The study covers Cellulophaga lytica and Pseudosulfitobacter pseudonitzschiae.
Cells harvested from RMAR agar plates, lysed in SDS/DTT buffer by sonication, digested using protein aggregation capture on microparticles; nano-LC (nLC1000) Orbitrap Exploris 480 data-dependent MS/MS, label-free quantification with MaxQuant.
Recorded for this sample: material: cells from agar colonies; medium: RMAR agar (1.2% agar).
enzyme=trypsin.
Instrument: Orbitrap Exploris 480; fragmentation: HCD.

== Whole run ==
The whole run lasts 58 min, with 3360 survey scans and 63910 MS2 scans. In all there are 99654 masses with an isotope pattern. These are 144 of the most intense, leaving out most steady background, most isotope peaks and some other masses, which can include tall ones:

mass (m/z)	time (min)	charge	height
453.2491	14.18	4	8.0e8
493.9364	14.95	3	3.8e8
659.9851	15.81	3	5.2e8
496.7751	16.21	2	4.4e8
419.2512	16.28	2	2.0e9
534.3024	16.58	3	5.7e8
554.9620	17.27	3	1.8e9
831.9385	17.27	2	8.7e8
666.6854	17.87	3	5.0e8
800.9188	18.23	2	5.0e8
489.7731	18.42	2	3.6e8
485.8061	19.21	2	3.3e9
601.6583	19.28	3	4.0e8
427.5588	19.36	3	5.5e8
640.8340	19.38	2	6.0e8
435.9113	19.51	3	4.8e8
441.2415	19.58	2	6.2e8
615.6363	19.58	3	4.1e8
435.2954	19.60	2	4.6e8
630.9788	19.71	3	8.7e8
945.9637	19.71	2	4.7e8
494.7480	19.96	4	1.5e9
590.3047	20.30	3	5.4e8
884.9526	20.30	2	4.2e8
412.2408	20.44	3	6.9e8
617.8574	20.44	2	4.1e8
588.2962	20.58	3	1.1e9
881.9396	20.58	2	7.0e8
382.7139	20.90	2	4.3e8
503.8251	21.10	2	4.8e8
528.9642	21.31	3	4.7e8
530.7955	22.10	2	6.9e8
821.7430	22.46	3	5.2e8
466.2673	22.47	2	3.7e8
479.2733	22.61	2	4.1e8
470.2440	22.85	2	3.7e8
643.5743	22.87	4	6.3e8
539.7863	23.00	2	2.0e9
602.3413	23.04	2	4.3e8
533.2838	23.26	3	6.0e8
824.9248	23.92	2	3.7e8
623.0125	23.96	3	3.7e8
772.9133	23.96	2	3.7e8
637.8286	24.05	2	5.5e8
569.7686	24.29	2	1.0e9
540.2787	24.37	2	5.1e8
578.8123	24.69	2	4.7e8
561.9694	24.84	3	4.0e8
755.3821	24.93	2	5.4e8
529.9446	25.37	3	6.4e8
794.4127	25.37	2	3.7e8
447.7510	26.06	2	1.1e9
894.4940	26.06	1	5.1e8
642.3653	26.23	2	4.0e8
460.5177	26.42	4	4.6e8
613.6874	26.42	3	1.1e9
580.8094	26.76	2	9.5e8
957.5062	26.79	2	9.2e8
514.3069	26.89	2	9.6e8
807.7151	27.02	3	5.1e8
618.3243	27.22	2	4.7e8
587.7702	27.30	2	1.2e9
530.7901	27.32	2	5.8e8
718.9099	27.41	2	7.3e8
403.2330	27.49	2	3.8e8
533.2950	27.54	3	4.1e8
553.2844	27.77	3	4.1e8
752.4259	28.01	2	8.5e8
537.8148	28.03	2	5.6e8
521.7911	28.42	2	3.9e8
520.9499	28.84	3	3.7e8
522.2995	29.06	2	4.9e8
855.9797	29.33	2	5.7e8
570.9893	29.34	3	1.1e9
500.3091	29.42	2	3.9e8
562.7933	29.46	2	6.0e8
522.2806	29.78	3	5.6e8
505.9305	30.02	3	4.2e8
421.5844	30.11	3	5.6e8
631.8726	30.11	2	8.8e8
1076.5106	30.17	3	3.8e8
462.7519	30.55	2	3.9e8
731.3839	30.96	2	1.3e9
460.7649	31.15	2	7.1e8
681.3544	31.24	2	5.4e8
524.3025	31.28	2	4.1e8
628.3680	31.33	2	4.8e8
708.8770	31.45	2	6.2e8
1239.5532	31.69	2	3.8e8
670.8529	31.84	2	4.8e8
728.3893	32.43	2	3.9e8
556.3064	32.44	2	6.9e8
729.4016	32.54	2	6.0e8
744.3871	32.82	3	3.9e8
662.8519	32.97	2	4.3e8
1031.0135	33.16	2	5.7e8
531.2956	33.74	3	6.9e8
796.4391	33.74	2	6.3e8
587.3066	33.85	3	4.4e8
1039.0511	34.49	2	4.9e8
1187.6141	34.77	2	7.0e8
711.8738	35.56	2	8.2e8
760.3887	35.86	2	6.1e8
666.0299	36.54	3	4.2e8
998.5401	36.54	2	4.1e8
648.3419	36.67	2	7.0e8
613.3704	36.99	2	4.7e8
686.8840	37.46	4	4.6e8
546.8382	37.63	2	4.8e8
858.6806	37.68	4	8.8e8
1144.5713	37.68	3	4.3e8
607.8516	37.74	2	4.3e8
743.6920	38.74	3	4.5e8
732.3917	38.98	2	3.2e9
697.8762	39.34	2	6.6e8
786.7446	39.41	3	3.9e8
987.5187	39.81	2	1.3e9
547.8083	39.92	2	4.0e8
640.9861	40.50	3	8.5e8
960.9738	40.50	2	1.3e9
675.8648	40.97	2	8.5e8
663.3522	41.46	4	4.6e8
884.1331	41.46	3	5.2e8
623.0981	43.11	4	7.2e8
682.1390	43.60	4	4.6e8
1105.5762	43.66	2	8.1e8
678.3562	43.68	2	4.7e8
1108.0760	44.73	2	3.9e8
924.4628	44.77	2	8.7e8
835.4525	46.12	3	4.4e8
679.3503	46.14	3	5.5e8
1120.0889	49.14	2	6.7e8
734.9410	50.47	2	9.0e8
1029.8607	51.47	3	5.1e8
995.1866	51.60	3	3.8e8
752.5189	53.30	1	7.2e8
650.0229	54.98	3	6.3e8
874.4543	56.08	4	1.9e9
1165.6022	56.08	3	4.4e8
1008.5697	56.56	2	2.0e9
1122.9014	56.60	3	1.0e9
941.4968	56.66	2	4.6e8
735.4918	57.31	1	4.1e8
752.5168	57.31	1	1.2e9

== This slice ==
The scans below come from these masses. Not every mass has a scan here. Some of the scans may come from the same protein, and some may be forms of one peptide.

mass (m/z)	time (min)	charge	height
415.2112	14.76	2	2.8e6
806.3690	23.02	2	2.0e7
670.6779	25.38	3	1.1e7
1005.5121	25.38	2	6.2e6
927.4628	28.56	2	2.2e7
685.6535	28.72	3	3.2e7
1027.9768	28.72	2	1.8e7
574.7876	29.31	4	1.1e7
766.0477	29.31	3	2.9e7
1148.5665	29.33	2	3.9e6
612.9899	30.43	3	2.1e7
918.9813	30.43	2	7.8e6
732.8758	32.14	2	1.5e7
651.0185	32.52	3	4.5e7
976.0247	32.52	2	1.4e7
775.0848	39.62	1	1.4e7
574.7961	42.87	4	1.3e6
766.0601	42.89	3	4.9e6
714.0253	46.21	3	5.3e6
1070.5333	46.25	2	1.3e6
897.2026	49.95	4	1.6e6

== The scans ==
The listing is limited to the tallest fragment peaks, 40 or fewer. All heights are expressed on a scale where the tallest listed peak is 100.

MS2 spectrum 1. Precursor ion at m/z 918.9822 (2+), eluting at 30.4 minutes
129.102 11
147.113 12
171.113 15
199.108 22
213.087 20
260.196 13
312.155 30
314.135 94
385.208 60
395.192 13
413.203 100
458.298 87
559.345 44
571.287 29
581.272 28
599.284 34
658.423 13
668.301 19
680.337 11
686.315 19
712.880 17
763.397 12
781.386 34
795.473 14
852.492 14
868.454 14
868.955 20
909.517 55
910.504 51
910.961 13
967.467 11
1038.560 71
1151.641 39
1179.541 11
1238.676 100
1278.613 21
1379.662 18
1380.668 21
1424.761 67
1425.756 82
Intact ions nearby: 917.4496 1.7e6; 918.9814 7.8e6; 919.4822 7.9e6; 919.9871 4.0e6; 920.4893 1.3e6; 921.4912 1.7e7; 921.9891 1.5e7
Annotated peaks:
y1: 147.113
y2: 260.196
y4: 458.298
y5: 559.345
y7: 795.473
y8: 852.492
y9: 909.517
y10: 1038.560
y11: 1151.641
y12: 1238.676
y13: 1424.761
y13^2+: 712.880
y16^2+: 868.454
b2: 199.108
b3: 314.135
b4: 413.203
b5: 599.284
b6: 686.315
b11: 1179.541
b12: 1278.613
b13: 1379.662
y1-H2O: 129.102
b4-H2O: 395.192
b5-H2O: 581.272
b6-H2O: 668.301
b7-H2O: 781.386
a2: 171.113
a4: 385.208
a5: 571.287
int. PD: 213.087
int. PDV: 312.155
y16^2+ isotope: 868.955
b13 isotope: 1380.668
y13 isotope: 1425.756
Plausible peptides:
#1 TPDVWSIEGGHVTPTLK	very high, 99%
Protein: Long-chain-fatty-acid--CoA ligase (Celly_2547, F0RIM0)

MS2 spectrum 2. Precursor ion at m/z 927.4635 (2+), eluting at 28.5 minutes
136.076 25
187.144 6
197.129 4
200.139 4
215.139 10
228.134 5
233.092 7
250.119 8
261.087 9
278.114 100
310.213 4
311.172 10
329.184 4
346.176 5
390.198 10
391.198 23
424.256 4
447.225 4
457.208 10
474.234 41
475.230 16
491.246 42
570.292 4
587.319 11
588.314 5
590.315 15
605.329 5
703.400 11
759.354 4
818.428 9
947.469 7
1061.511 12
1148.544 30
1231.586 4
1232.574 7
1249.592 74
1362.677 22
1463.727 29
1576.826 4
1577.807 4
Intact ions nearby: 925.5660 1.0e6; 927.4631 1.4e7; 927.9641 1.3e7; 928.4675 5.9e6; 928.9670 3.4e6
Annotated peaks:
y3: 390.198
y4: 491.246
y5: 590.315
y6: 703.400
y7: 818.428
y8: 947.469
y8^2+: 474.234
y9: 1061.511
y10: 1148.544
y11: 1249.592
y12: 1362.677
y13: 1463.727
b2: 278.114
b3: 391.198
b5: 605.329
y11-H2O: 1231.586
y11-NH3: 1232.574
b2-NH3: 261.087
b5-H2O: 587.319
a2: 250.119
int. IT-CO: 187.144
int. IT-H2O: 197.129
int. NI-CO: 200.139
int. IT: 215.139
int. NI: 228.134
int. NIT-H2O: 311.172
int. NIT: 329.184
imm Y: 136.076
Plausible peptides:
#1 YNITITSNEDLVTNEK	very high, 99%
Protein: Long-chain-fatty-acid--CoA ligase (Celly_2547, F0RIM0)

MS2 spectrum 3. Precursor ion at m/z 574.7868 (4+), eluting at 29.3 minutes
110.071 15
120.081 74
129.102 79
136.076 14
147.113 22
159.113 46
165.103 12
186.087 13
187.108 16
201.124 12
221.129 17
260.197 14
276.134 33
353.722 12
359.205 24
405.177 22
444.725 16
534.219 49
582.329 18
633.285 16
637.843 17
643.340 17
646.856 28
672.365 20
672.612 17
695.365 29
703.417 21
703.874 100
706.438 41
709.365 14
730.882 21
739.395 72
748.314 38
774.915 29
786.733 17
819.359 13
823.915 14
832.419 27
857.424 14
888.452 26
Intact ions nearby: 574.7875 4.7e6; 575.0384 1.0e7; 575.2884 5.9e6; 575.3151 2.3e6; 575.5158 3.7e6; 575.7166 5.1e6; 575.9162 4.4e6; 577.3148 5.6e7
Annotated peaks:
y1: 147.113
y2: 260.197
y5: 703.417
y9^2+: 582.329
y10^2+: 646.856
y11^2+: 703.874
y12^2+: 739.395
y13^2+: 774.915
y14^2+: 832.419
b2: 276.134
b3: 405.177
b4: 534.219
b5: 633.285
b6: 748.314
b7: 819.359
y1-H2O: 129.102
y10-H2O^2+: 637.843
y11-NH3^2+: 695.365
y12-NH3^2+: 730.882
y14-NH3^2+: 823.915
int. AN: 186.087
imm F: 120.081
Plausible peptides:
#1 FQEEVDAANENFAKWEKIK	very high, 99%
Protein: Long-chain-fatty-acid--CoA ligase (Celly_2547, F0RIM0)

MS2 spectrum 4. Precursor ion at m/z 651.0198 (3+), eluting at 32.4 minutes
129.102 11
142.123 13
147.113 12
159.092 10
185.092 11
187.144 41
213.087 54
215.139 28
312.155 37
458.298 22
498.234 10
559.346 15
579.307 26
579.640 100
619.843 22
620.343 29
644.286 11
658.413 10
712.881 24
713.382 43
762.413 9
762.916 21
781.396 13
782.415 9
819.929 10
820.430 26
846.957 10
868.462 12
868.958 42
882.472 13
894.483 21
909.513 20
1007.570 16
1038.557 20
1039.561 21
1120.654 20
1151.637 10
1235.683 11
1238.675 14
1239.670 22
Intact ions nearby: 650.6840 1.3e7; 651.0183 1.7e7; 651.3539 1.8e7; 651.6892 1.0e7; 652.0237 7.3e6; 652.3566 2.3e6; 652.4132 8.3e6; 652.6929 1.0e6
Annotated peaks:
y1: 147.113
y4: 458.298
y5: 559.346
y6: 658.413
y9: 909.513
y10: 1038.557
y11: 1151.637
y12: 1238.675
y12^2+: 619.843
y13^2+: 712.881
y14^2+: 762.413
y15^2+: 819.929
y16^2+: 868.462
y16^3+: 579.307
b2: 215.139
y1-H2O: 129.102
a2: 187.144
int. PDV: 312.155
int. PDVW: 498.234
imm W: 159.092
y16^3+ isotope: 579.640
y12^2+ isotope: 620.343
y13^2+ isotope: 713.382
y14^2+ isotope: 762.916
y15^2+ isotope: 820.430
y16^2+ isotope: 868.958
y10 isotope: 1039.561
y12 isotope: 1239.670
Plausible peptides:
#1 LTPDVWSIEGGHVTPTLK at M+1	very high, 99%
Protein: Long-chain-fatty-acid--CoA ligase (Celly_2547, F0RIM0)

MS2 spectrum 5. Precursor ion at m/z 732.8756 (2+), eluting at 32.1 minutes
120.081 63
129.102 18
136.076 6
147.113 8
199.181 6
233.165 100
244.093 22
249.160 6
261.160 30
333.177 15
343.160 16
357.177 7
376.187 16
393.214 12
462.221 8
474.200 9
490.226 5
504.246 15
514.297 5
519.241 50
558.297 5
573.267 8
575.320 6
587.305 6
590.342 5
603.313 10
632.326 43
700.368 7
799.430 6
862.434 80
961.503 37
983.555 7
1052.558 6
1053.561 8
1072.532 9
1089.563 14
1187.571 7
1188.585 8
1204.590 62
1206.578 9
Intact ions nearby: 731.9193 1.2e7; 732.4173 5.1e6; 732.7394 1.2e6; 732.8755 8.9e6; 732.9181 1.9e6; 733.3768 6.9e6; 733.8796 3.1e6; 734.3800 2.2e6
Annotated peaks:
y1: 147.113
y3: 333.177
y4: 462.221
y5: 519.241
y6: 632.326
y8: 862.434
y9: 961.503
y10: 1089.563
y11: 1204.590
b2: 261.160
b3: 376.187
b4: 504.246
b5: 603.313
y1-H2O: 129.102
y10-NH3: 1072.532
y11-NH3: 1187.571
a2: 233.165
a5: 575.320
int. DQ: 244.093
int. DQV: 343.160
int. IDQ: 357.177
int. DQVM: 474.200
imm F: 120.081
y11-NH3 isotope: 1188.585
Plausible peptides:
#1 FIDQVMVIGEGEK	very high, 99%
Protein: Long-chain-fatty-acid--CoA ligase (Celly_2547, F0RIM0)

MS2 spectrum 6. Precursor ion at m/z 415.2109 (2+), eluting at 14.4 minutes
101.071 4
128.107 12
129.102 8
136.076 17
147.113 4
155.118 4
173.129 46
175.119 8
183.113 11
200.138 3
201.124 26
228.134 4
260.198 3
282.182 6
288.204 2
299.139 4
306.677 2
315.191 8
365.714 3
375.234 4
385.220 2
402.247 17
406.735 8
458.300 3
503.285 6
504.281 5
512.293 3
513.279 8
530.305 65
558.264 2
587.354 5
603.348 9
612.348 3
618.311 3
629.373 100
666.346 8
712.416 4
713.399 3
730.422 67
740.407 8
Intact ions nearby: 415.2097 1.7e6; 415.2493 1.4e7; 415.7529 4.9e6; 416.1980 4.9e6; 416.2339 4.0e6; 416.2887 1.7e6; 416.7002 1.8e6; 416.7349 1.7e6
Annotated peaks:
y1: 175.119
y2: 288.204
y3: 375.234
y4: 504.281
y5: 603.348
imm Q: 101.071
Plausible peptides:
#1 [Gln->pyro-Glu]-QDVESLR	moderate, 70%
Protein: FadR family transcriptional regulator (JQX14_20410, A0A9Q2S268, Pseudosulfitobacter pseudonitzschiae), if the peptide is right
Probable co-eluting peptide: VTVQNLR, charge 2, m/z 415.25; its peaks: b2 201.124, y3 402.247, y4 530.305, y5 629.373, y6 730.422

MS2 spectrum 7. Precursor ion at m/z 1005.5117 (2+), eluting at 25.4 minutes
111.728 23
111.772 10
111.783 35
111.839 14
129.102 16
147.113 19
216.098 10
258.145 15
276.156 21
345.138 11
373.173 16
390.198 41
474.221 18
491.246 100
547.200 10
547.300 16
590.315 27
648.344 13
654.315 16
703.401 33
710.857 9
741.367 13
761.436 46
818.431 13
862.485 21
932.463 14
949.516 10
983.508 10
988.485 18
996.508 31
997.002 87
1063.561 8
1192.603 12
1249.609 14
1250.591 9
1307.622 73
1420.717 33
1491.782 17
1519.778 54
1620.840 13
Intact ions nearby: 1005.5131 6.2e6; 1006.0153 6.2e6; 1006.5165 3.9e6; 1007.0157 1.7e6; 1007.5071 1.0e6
Relative to scan 2, the neutral mass is about 156.10 Da heavier. Recurring here: that scan's y3, y4, y5, y6, y7 and y11. Shifted by that mass: scan 2's b3 to 547.300 (b4 here), b5 to 761.436 (b6 here).
Annotated peaks:
y1: 147.113
y2: 276.156
y3: 390.198
y4: 491.246
y5: 590.315
y6: 703.401
y7: 818.431
y11: 1249.609
b4: 547.300
b5: 648.344
b6: 761.436
b7: 862.485
b8: 949.516
b9: 1063.561
b10: 1192.603
b11: 1307.622
b11^2+: 654.315
b12: 1420.717
b12^2+: 710.857
b13: 1519.778
b14: 1620.840
b16^2+: 932.463
y1-H2O: 129.102
y2-H2O: 258.145
y3-NH3: 373.173
y4-NH3: 474.221
a13: 1491.782
p-H2O^2+: 996.508
p-NH3^2+: 997.002
int. TN: 216.098
Plausible peptides:
#1 RYNITITSNEDLVTNEK	very high, 99%
Protein: Long-chain-fatty-acid--CoA ligase (Celly_2547, F0RIM0)

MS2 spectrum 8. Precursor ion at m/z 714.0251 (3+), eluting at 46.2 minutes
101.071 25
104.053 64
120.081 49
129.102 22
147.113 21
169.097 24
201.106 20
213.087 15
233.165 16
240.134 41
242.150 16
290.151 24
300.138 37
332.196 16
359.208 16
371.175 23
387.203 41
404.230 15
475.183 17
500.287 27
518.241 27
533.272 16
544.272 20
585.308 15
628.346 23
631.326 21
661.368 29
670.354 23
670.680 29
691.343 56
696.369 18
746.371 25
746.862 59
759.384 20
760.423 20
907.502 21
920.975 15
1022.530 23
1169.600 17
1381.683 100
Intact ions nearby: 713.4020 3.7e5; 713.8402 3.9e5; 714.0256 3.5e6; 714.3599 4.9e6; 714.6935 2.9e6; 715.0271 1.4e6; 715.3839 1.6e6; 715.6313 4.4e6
Annotated peaks:
y1: 147.113
y3: 404.230
y4: 533.272
y5: 661.368
y7: 907.502
y8: 1022.530
y9: 1169.600
y9^2+: 585.308
y11: 1381.683
y11^2+: 691.343
y15^2+: 920.975
b3: 300.138
b4: 371.175
b5: 518.241
b6: 631.326
b7: 759.384
y1-H2O: 129.102
y3-NH3: 387.203
y12-H2O^2+: 746.371
y12-NH3^2+: 746.862
a2: 201.106
int. PA: 169.097
int. PD: 213.087
int. PAA: 240.134
int. IQ: 242.150
int. AAF: 290.151
int. AFI: 332.196
int. PDFD: 475.183
int. PAAFI: 500.287
int. PAAFIQ: 628.346
imm Q: 101.071
imm M: 104.053
imm F: 120.081
Plausible peptides:
#1 MPAAFIQPDFDFVKEWAK	very high, 99%
Protein: Long-chain-fatty-acid--CoA ligase (Celly_2547, F0RIM0)

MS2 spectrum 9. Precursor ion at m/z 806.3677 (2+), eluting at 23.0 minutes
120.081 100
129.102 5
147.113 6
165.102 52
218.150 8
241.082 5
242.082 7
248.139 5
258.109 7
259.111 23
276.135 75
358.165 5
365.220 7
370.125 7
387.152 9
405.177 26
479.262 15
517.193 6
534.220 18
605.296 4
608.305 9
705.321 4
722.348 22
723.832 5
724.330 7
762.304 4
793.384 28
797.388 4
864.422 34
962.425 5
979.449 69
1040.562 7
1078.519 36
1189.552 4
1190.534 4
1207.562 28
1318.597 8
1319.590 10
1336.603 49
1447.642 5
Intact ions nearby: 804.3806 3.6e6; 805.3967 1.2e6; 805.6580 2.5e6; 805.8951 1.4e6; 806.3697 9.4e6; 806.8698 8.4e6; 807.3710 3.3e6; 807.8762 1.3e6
Relative to scan 3, this peptide measures about 684.40 Da lighter. Shared peaks include scan 3's b2, b3, b4 and y1.
Annotated peaks:
y1: 147.113
y2: 218.150
y3: 365.220
y4: 479.262
y5: 608.305
y6: 722.348
y7: 793.384
y8: 864.422
y9: 979.449
y10: 1078.519
y11: 1207.562
y12: 1336.603
b2: 276.135
b3: 405.177
b4: 534.220
y1-H2O: 129.102
y6-NH3: 705.321
y9-NH3: 962.425
y11-H2O: 1189.552
y11-NH3: 1190.534
y12-H2O: 1318.597
y13-NH3: 1447.642
y13-H2O^2+: 723.832
b2-NH3: 259.111
b4-NH3: 517.193
a2: 248.139
int. QE: 258.109
int. QEE: 387.152
imm F: 120.081
y13-H2O^2+ isotope: 724.330
y12-H2O isotope: 1319.590
Plausible peptides:
#1 FQEEVDAANENFAK	very high, 99%
Protein: Long-chain-fatty-acid--CoA ligase (Celly_2547, F0RIM0)

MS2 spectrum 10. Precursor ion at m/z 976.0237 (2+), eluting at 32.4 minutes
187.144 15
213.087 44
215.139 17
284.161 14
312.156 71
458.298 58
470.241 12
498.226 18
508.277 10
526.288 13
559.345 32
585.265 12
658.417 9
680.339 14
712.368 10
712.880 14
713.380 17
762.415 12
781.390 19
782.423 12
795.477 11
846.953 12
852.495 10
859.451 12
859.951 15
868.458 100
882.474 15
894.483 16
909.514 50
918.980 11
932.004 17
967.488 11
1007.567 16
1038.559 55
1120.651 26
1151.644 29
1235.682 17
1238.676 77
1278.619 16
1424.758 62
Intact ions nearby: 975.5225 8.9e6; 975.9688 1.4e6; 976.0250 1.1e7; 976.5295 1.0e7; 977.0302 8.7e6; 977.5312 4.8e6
Annotated peaks:
y4: 458.298
y5: 559.345
y6: 658.417
y7: 795.477
y8: 852.495
y9: 909.514
y10: 1038.559
y11: 1151.644
y12: 1238.676
y13: 1424.758
y13^2+: 712.880
y14^2+: 762.415
y16^2+: 868.458
y17^2+: 918.980
b2: 215.139
b5: 526.288
b6: 712.368
y16-H2O^2+: 859.451
b5-H2O: 508.277
b7-H2O: 781.390
a2: 187.144
int. PD: 213.087
int. PDV: 312.156
int. PDVWS: 585.265
y13^2+ isotope: 713.380
y16-H2O^2+ isotope: 859.951
Plausible peptides:
#1 LTPDVWSIEGGHVTPTLK at M+1	very high, 99%
Protein: Long-chain-fatty-acid--CoA ligase (Celly_2547, F0RIM0)

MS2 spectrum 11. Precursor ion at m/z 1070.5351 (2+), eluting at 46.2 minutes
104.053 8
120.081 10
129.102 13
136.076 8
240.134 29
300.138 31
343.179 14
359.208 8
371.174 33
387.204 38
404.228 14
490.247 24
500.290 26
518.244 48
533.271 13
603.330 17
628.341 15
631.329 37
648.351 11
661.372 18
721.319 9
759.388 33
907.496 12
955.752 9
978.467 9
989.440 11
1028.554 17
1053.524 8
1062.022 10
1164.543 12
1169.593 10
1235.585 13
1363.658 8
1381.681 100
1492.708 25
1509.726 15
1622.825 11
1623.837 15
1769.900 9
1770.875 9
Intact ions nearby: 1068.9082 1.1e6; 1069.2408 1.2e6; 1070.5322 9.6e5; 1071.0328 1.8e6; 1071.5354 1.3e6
The same neutral mass as scan 8, at another charge and at about the same time. Shared peaks include that scan's b6, b7, y3, y4, y5, y7, y9 and y11.
Annotated peaks:
y3: 404.228
y4: 533.271
y5: 661.372
y7: 907.496
y9: 1169.593
y11: 1381.681
y12: 1509.726
y13: 1622.825
y14: 1769.900
b3: 300.138
b4: 371.174
b5: 518.244
b6: 631.329
b7: 759.388
y1-H2O: 129.102
y3-NH3: 387.204
y11-H2O: 1363.658
y12-NH3: 1492.708
a4: 343.179
a5: 490.247
a6: 603.330
p-NH3^2+: 1062.022
int. PAA: 240.134
int. PAAFI: 500.290
int. PDFDFV: 721.319
imm M: 104.053
imm F: 120.081
y13 isotope: 1623.837
Plausible peptides:
#1 MPAAFIQPDFDFVKEWAK	very high, 99%
Protein: Long-chain-fatty-acid--CoA ligase (Celly_2547, F0RIM0)

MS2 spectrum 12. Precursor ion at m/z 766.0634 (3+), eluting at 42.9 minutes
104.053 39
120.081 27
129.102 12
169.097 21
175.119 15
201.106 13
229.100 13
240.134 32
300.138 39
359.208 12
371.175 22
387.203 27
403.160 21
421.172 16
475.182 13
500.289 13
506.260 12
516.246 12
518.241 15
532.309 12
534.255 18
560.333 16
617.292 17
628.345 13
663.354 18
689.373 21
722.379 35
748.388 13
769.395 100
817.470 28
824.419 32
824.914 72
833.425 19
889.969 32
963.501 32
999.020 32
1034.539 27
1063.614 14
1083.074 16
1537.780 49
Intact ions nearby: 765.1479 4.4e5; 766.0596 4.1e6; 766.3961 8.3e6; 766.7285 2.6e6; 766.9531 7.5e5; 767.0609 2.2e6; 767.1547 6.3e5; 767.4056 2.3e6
Against scan 11, the neutral mass is about 156.11 Da heavier. Recurring here: that scan's b3, b4 and b5. Shifted by that mass: scan 11's y3 to 560.333 (y4 here), y4 to 689.373 (y5 here), y5 to 817.470 (y6 here), y7 to 1063.614 (y8 here), y11 to 1537.780 (y12 here).
Annotated peaks:
y1: 175.119
y4: 560.333
y5: 689.373
y6: 817.470
y8: 1063.614
y8^2+: 532.309
y10^2+: 663.354
y12: 1537.780
y12^2+: 769.395
y13^2+: 833.425
y14^2+: 889.969
y15^2+: 963.501
y16^2+: 999.020
y17^2+: 1034.539
y18^2+: 1083.074
y18^3+: 722.379
b2: 229.100
b3: 300.138
b4: 371.175
b5: 518.241
y13-H2O^2+: 824.419
y13-NH3^2+: 824.914
a2: 201.106
int. PA: 169.097
int. PAA: 240.134
int. PAAF: 387.203
int. PDFD: 475.182
int. PAAFI: 500.289
int. PAAFIQ: 628.345
imm M: 104.053
imm F: 120.081
Plausible peptides:
#1 MPAAFIQPDFDFVKEWAKR	very high, 99%
Protein: Long-chain-fatty-acid--CoA ligase (Celly_2547, F0RIM0)

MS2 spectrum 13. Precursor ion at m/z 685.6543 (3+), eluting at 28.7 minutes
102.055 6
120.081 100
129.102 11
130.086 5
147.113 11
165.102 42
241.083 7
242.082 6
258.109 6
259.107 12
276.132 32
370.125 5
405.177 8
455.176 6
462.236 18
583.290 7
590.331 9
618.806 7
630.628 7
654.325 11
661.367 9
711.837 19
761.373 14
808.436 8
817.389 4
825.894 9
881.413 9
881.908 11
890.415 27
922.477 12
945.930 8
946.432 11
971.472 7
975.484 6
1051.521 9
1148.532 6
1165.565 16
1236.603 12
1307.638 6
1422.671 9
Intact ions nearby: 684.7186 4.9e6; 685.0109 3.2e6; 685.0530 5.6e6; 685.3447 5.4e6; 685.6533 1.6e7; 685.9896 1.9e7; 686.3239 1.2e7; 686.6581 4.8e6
Relative to scan 3, the neutral mass is about 241.18 Da lighter. Recurring here: scan 3's b2, b3 and y1. Moved by the same mass, divided by the ion's charge: scan 3's y5 to 462.236 (y3 here), y11^2+ to 583.290 (y9^2+ here), y12^2+ to 618.806 (y10^2+ here), y13^2+ to 654.325 (y11^2+ here), y14^2+ to 711.837 (y12^2+ here).
Annotated peaks:
y1: 147.113
y3: 462.236
y4: 590.331
y5: 661.367
y6: 808.436
y7: 922.477
y8: 1051.521
y9: 1165.565
y9^2+: 583.290
y10: 1236.603
y10^2+: 618.806
y11: 1307.638
y11^2+: 654.325
y12: 1422.671
y12^2+: 711.837
y13^2+: 761.373
y14^2+: 825.894
b2: 276.132
b3: 405.177
y1-H2O: 129.102
y1-NH3: 130.086
y9-NH3: 1148.532
y15-NH3^2+: 881.908
b2-NH3: 259.107
int. QE: 258.109
imm E: 102.055
imm F: 120.081
Plausible peptides:
#1 FQEEVDAANENFAKWEK	very high, 99%
Protein: Long-chain-fatty-acid--CoA ligase (Celly_2547, F0RIM0)

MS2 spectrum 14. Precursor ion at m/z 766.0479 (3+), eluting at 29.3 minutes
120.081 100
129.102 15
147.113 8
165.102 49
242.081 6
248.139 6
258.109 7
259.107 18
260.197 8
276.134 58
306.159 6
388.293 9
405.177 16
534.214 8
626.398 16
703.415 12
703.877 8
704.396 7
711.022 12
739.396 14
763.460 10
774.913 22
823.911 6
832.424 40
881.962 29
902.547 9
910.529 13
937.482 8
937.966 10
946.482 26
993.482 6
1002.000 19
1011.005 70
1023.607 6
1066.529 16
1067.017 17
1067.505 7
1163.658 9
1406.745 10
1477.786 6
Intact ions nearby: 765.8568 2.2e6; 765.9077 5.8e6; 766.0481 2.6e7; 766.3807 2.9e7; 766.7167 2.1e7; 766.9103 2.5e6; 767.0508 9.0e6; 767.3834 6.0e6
Same neutral mass as scan 3, at another charge and at about the same time. Recurring here: that scan's b3, y1, y2, y5, y11^2+, y12^2+, y13^2+ and y14^2+.
Annotated peaks:
y1: 147.113
y2: 260.197
y3: 388.293
y5: 703.415
y7: 902.547
y9: 1163.658
y11: 1406.745
y11^2+: 703.877
y12: 1477.786
y12^2+: 739.396
y13^2+: 774.913
y14^2+: 832.424
y15^2+: 881.962
y16^2+: 946.482
y17^2+: 1011.005
b2: 276.134
b3: 405.177
y1-H2O: 129.102
y14-NH3^2+: 823.911
y16-H2O^2+: 937.482
y16-NH3^2+: 937.966
y17-H2O^2+: 1002.000
b2-NH3: 259.107
a2: 248.139
int. QE: 258.109
imm F: 120.081
Plausible peptides:
#1 FQEEVDAANENFAKWEKIK	very high, 99%
Protein: Long-chain-fatty-acid--CoA ligase (Celly_2547, F0RIM0)
Probable co-eluting peptide: SGEAYIFHPIAVAR, charge 2, m/z 765.91; its peaks: y6 626.398, y7 763.460, y8 910.529, y9 1023.607

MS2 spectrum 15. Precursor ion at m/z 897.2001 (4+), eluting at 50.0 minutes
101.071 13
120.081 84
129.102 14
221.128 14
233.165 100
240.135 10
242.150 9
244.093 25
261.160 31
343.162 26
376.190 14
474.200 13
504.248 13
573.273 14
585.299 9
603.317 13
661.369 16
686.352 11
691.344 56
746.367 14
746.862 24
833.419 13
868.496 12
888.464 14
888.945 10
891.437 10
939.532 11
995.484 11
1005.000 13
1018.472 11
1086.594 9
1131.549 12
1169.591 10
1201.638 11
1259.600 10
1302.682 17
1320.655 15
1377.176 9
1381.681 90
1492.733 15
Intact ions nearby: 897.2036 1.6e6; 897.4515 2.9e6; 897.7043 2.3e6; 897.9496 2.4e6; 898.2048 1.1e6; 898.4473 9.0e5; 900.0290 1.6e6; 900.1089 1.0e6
Against scan 11, this peptide measures about 1445.72 Da heavier. Shared peaks include that scan's y5, y9 and y11.
Annotated peaks:
y5: 661.369
y5^3+: 221.128
y9: 1169.591
y9^2+: 585.299
y11: 1381.681
y11^2+: 691.344
y17^2+: 1005.000
y23^2+: 1320.655
y24^2+: 1377.176
b2: 261.160
b3: 376.190
b4: 504.248
b5: 603.317
b7: 833.419
y1-H2O: 129.102
y12-NH3: 1492.733
y12-H2O^2+: 746.367
y12-NH3^2+: 746.862
a2: 233.165
int. PAA: 240.135
int. IQ: 242.150
int. DQ: 244.093
int. DQV: 343.162
int. DQVM: 474.200
imm Q: 101.071
imm F: 120.081
Plausible peptides:
#1 FIDQVMVIGEGEKMPAAFIQPDFDFVKEWAK	high, 90%
Protein: Long-chain-fatty-acid--CoA ligase (Celly_2547, F0RIM0)

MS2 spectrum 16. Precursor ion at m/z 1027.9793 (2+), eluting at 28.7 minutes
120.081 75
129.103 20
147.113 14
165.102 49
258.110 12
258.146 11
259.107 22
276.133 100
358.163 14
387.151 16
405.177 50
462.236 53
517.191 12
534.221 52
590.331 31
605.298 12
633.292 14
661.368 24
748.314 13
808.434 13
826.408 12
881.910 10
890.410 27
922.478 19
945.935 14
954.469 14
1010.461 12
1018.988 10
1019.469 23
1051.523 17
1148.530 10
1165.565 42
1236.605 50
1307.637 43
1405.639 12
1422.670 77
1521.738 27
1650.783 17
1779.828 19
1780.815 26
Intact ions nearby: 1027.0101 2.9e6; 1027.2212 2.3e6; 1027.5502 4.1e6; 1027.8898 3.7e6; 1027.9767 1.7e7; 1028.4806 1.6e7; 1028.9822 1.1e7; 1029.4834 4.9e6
The same neutral mass as scan 13, in a different charge state and at about the same time. Recurring here: that scan's y5, y6, y7, y8, y9, y10, y11 and y12.
Annotated peaks:
y1: 147.113
y3: 462.236
y4: 590.331
y5: 661.368
y6: 808.434
y7: 922.478
y8: 1051.523
y9: 1165.565
y10: 1236.605
y11: 1307.637
y12: 1422.670
y13: 1521.738
y14: 1650.783
b2: 276.133
b3: 405.177
b4: 534.221
b5: 633.292
b6: 748.314
b15^2+: 890.410
y1-H2O: 129.103
y2-H2O: 258.146
y9-NH3: 1148.530
y12-NH3: 1405.639
y15-NH3^2+: 881.910
b2-NH3: 259.107
b4-NH3: 517.191
a5: 605.298
p-NH3^2+: 1019.469
int. QE: 258.110
int. EEV: 358.163
int. QEE: 387.151
imm F: 120.081
Plausible peptides:
#1 FQEEVDAANENFAKWEK	very high, 99%
Protein: Long-chain-fatty-acid--CoA ligase (Celly_2547, F0RIM0)

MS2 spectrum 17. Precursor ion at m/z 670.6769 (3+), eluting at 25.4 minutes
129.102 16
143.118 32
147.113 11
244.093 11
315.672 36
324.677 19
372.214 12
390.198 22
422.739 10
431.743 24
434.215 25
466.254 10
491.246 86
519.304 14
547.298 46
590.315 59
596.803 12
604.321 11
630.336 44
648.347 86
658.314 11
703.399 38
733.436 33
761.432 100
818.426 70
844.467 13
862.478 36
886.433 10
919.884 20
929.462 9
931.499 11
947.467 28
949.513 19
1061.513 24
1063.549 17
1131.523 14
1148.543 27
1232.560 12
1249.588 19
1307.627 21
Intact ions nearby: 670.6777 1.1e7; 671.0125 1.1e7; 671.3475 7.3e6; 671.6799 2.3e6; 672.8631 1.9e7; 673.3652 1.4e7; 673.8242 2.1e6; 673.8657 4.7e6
The same neutral mass as scan 7, at another charge and at about the same time. The peaks in common include that scan's b11, y1, y3, y4, y5, y6, y7 and y11.
Annotated peaks:
y1: 147.113
y3: 390.198
y4: 491.246
y5: 590.315
y6: 703.399
y7: 818.426
y8: 947.467
y9: 1061.513
y10: 1148.543
y11: 1249.588
b3: 434.215
b4: 547.298
b5: 648.347
b5^2+: 324.677
b6: 761.432
b7: 862.478
b7^2+: 431.743
b8: 949.513
b9: 1063.549
b10^2+: 596.803
b11: 1307.627
y1-H2O: 129.102
y8-H2O: 929.462
y10-NH3: 1131.523
y11-NH3: 1232.560
b5-H2O: 630.336
b5-H2O^2+: 315.672
b6-H2O^2+: 372.214
b7-H2O: 844.467
b7-H2O^2+: 422.739
b8-H2O: 931.499
b8-H2O^2+: 466.254
a4: 519.304
a6: 733.436
int. NE: 244.093
Plausible peptides:
#1 RYNITITSNEDLVTNEK	very high, 99%
Protein: Long-chain-fatty-acid--CoA ligase (Celly_2547, F0RIM0)

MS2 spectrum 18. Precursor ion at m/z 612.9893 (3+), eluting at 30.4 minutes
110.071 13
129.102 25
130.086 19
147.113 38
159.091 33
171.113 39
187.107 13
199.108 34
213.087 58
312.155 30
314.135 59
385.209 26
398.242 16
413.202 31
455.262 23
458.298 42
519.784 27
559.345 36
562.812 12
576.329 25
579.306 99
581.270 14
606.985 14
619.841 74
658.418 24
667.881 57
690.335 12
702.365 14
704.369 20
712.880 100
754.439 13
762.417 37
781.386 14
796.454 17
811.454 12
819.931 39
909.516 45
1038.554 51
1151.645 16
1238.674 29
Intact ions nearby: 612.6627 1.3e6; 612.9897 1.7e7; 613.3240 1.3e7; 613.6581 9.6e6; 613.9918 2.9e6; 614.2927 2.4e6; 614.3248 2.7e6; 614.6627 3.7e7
The same neutral mass as scan 1, in a different charge state and at about the same time. Shared peaks include that scan's y1, y4, y5, y9, y10, y11, y12 and y13^2+.
Annotated peaks:
y1: 147.113
y4: 458.298
y5: 559.345
y6: 658.418
y7^2+: 398.242
y9: 909.516
y9^2+: 455.262
y10: 1038.554
y10^2+: 519.784
y11: 1151.645
y11^2+: 576.329
y12: 1238.674
y12^2+: 619.841
y13^2+: 712.880
y14^2+: 762.417
y15^2+: 819.931
y16^3+: 579.306
b2: 199.108
b3: 314.135
b4: 413.202
b13^2+: 690.335
y1-H2O: 129.102
y1-NH3: 130.086
y13-NH3^2+: 704.369
b5-H2O: 581.270
b7-H2O: 781.386
a2: 171.113
a4: 385.209
p-H2O^3+: 606.985
int. PD: 213.087
int. PDV: 312.155
imm H: 110.071
imm W: 159.091
Plausible peptides:
#1 TPDVWSIEGGHVTPTLK	very high, 99%
Protein: Long-chain-fatty-acid--CoA ligase (Celly_2547, F0RIM0)

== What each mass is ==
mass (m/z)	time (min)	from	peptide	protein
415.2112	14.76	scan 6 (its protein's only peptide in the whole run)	[Gln->pyro-Glu]-QDVESLR (uncertain)	FadR family transcriptional regulator (A0A9Q2S268), if the peptide is right (rests on one peptide)
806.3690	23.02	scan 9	FQEEVDAANENFAK	Long-chain-fatty-acid--CoA ligase (F0RIM0)
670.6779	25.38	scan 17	RYNITITSNEDLVTNEK	Long-chain-fatty-acid--CoA ligase (F0RIM0)
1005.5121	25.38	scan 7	RYNITITSNEDLVTNEK	Long-chain-fatty-acid--CoA ligase (F0RIM0)
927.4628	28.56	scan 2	YNITITSNEDLVTNEK	Long-chain-fatty-acid--CoA ligase (F0RIM0)
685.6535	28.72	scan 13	FQEEVDAANENFAKWEK	Long-chain-fatty-acid--CoA ligase (F0RIM0)
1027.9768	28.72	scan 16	FQEEVDAANENFAKWEK	Long-chain-fatty-acid--CoA ligase (F0RIM0)
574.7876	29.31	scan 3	FQEEVDAANENFAKWEKIK	Long-chain-fatty-acid--CoA ligase (F0RIM0)
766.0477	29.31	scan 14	FQEEVDAANENFAKWEKIK	Long-chain-fatty-acid--CoA ligase (F0RIM0)
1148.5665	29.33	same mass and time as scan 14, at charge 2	FQEEVDAANENFAKWEKIK	Long-chain-fatty-acid--CoA ligase (F0RIM0)
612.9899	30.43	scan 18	TPDVWSIEGGHVTPTLK	Long-chain-fatty-acid--CoA ligase (F0RIM0)
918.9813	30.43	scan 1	TPDVWSIEGGHVTPTLK	Long-chain-fatty-acid--CoA ligase (F0RIM0)
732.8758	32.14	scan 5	FIDQVMVIGEGEK	Long-chain-fatty-acid--CoA ligase (F0RIM0)
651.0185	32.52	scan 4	LTPDVWSIEGGHVTPTLK at M+1	Long-chain-fatty-acid--CoA ligase (F0RIM0)
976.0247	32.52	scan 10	LTPDVWSIEGGHVTPTLK at M+1	Long-chain-fatty-acid--CoA ligase (F0RIM0)
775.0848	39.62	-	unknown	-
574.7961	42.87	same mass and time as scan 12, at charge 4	MPAAFIQPDFDFVKEWAKR	Long-chain-fatty-acid--CoA ligase (F0RIM0)
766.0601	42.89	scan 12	MPAAFIQPDFDFVKEWAKR	Long-chain-fatty-acid--CoA ligase (F0RIM0)
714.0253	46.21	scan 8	MPAAFIQPDFDFVKEWAK	Long-chain-fatty-acid--CoA ligase (F0RIM0)
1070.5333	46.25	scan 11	MPAAFIQPDFDFVKEWAK	Long-chain-fatty-acid--CoA ligase (F0RIM0)
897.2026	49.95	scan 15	FIDQVMVIGEGEKMPAAFIQPDFDFVKEWAK	Long-chain-fatty-acid--CoA ligase (F0RIM0)

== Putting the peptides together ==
- Scans 1, 2, 3, 4, 5, 7, 8, 9, 10, 11, 12, 13, 14, 15, 16, 17 and 18: 11 peptides of Long-chain-fatty-acid--CoA ligase (Celly_2547, F0RIM0). These scans cover residues 478-525, 530-548 and 552-569 of its 589 residues.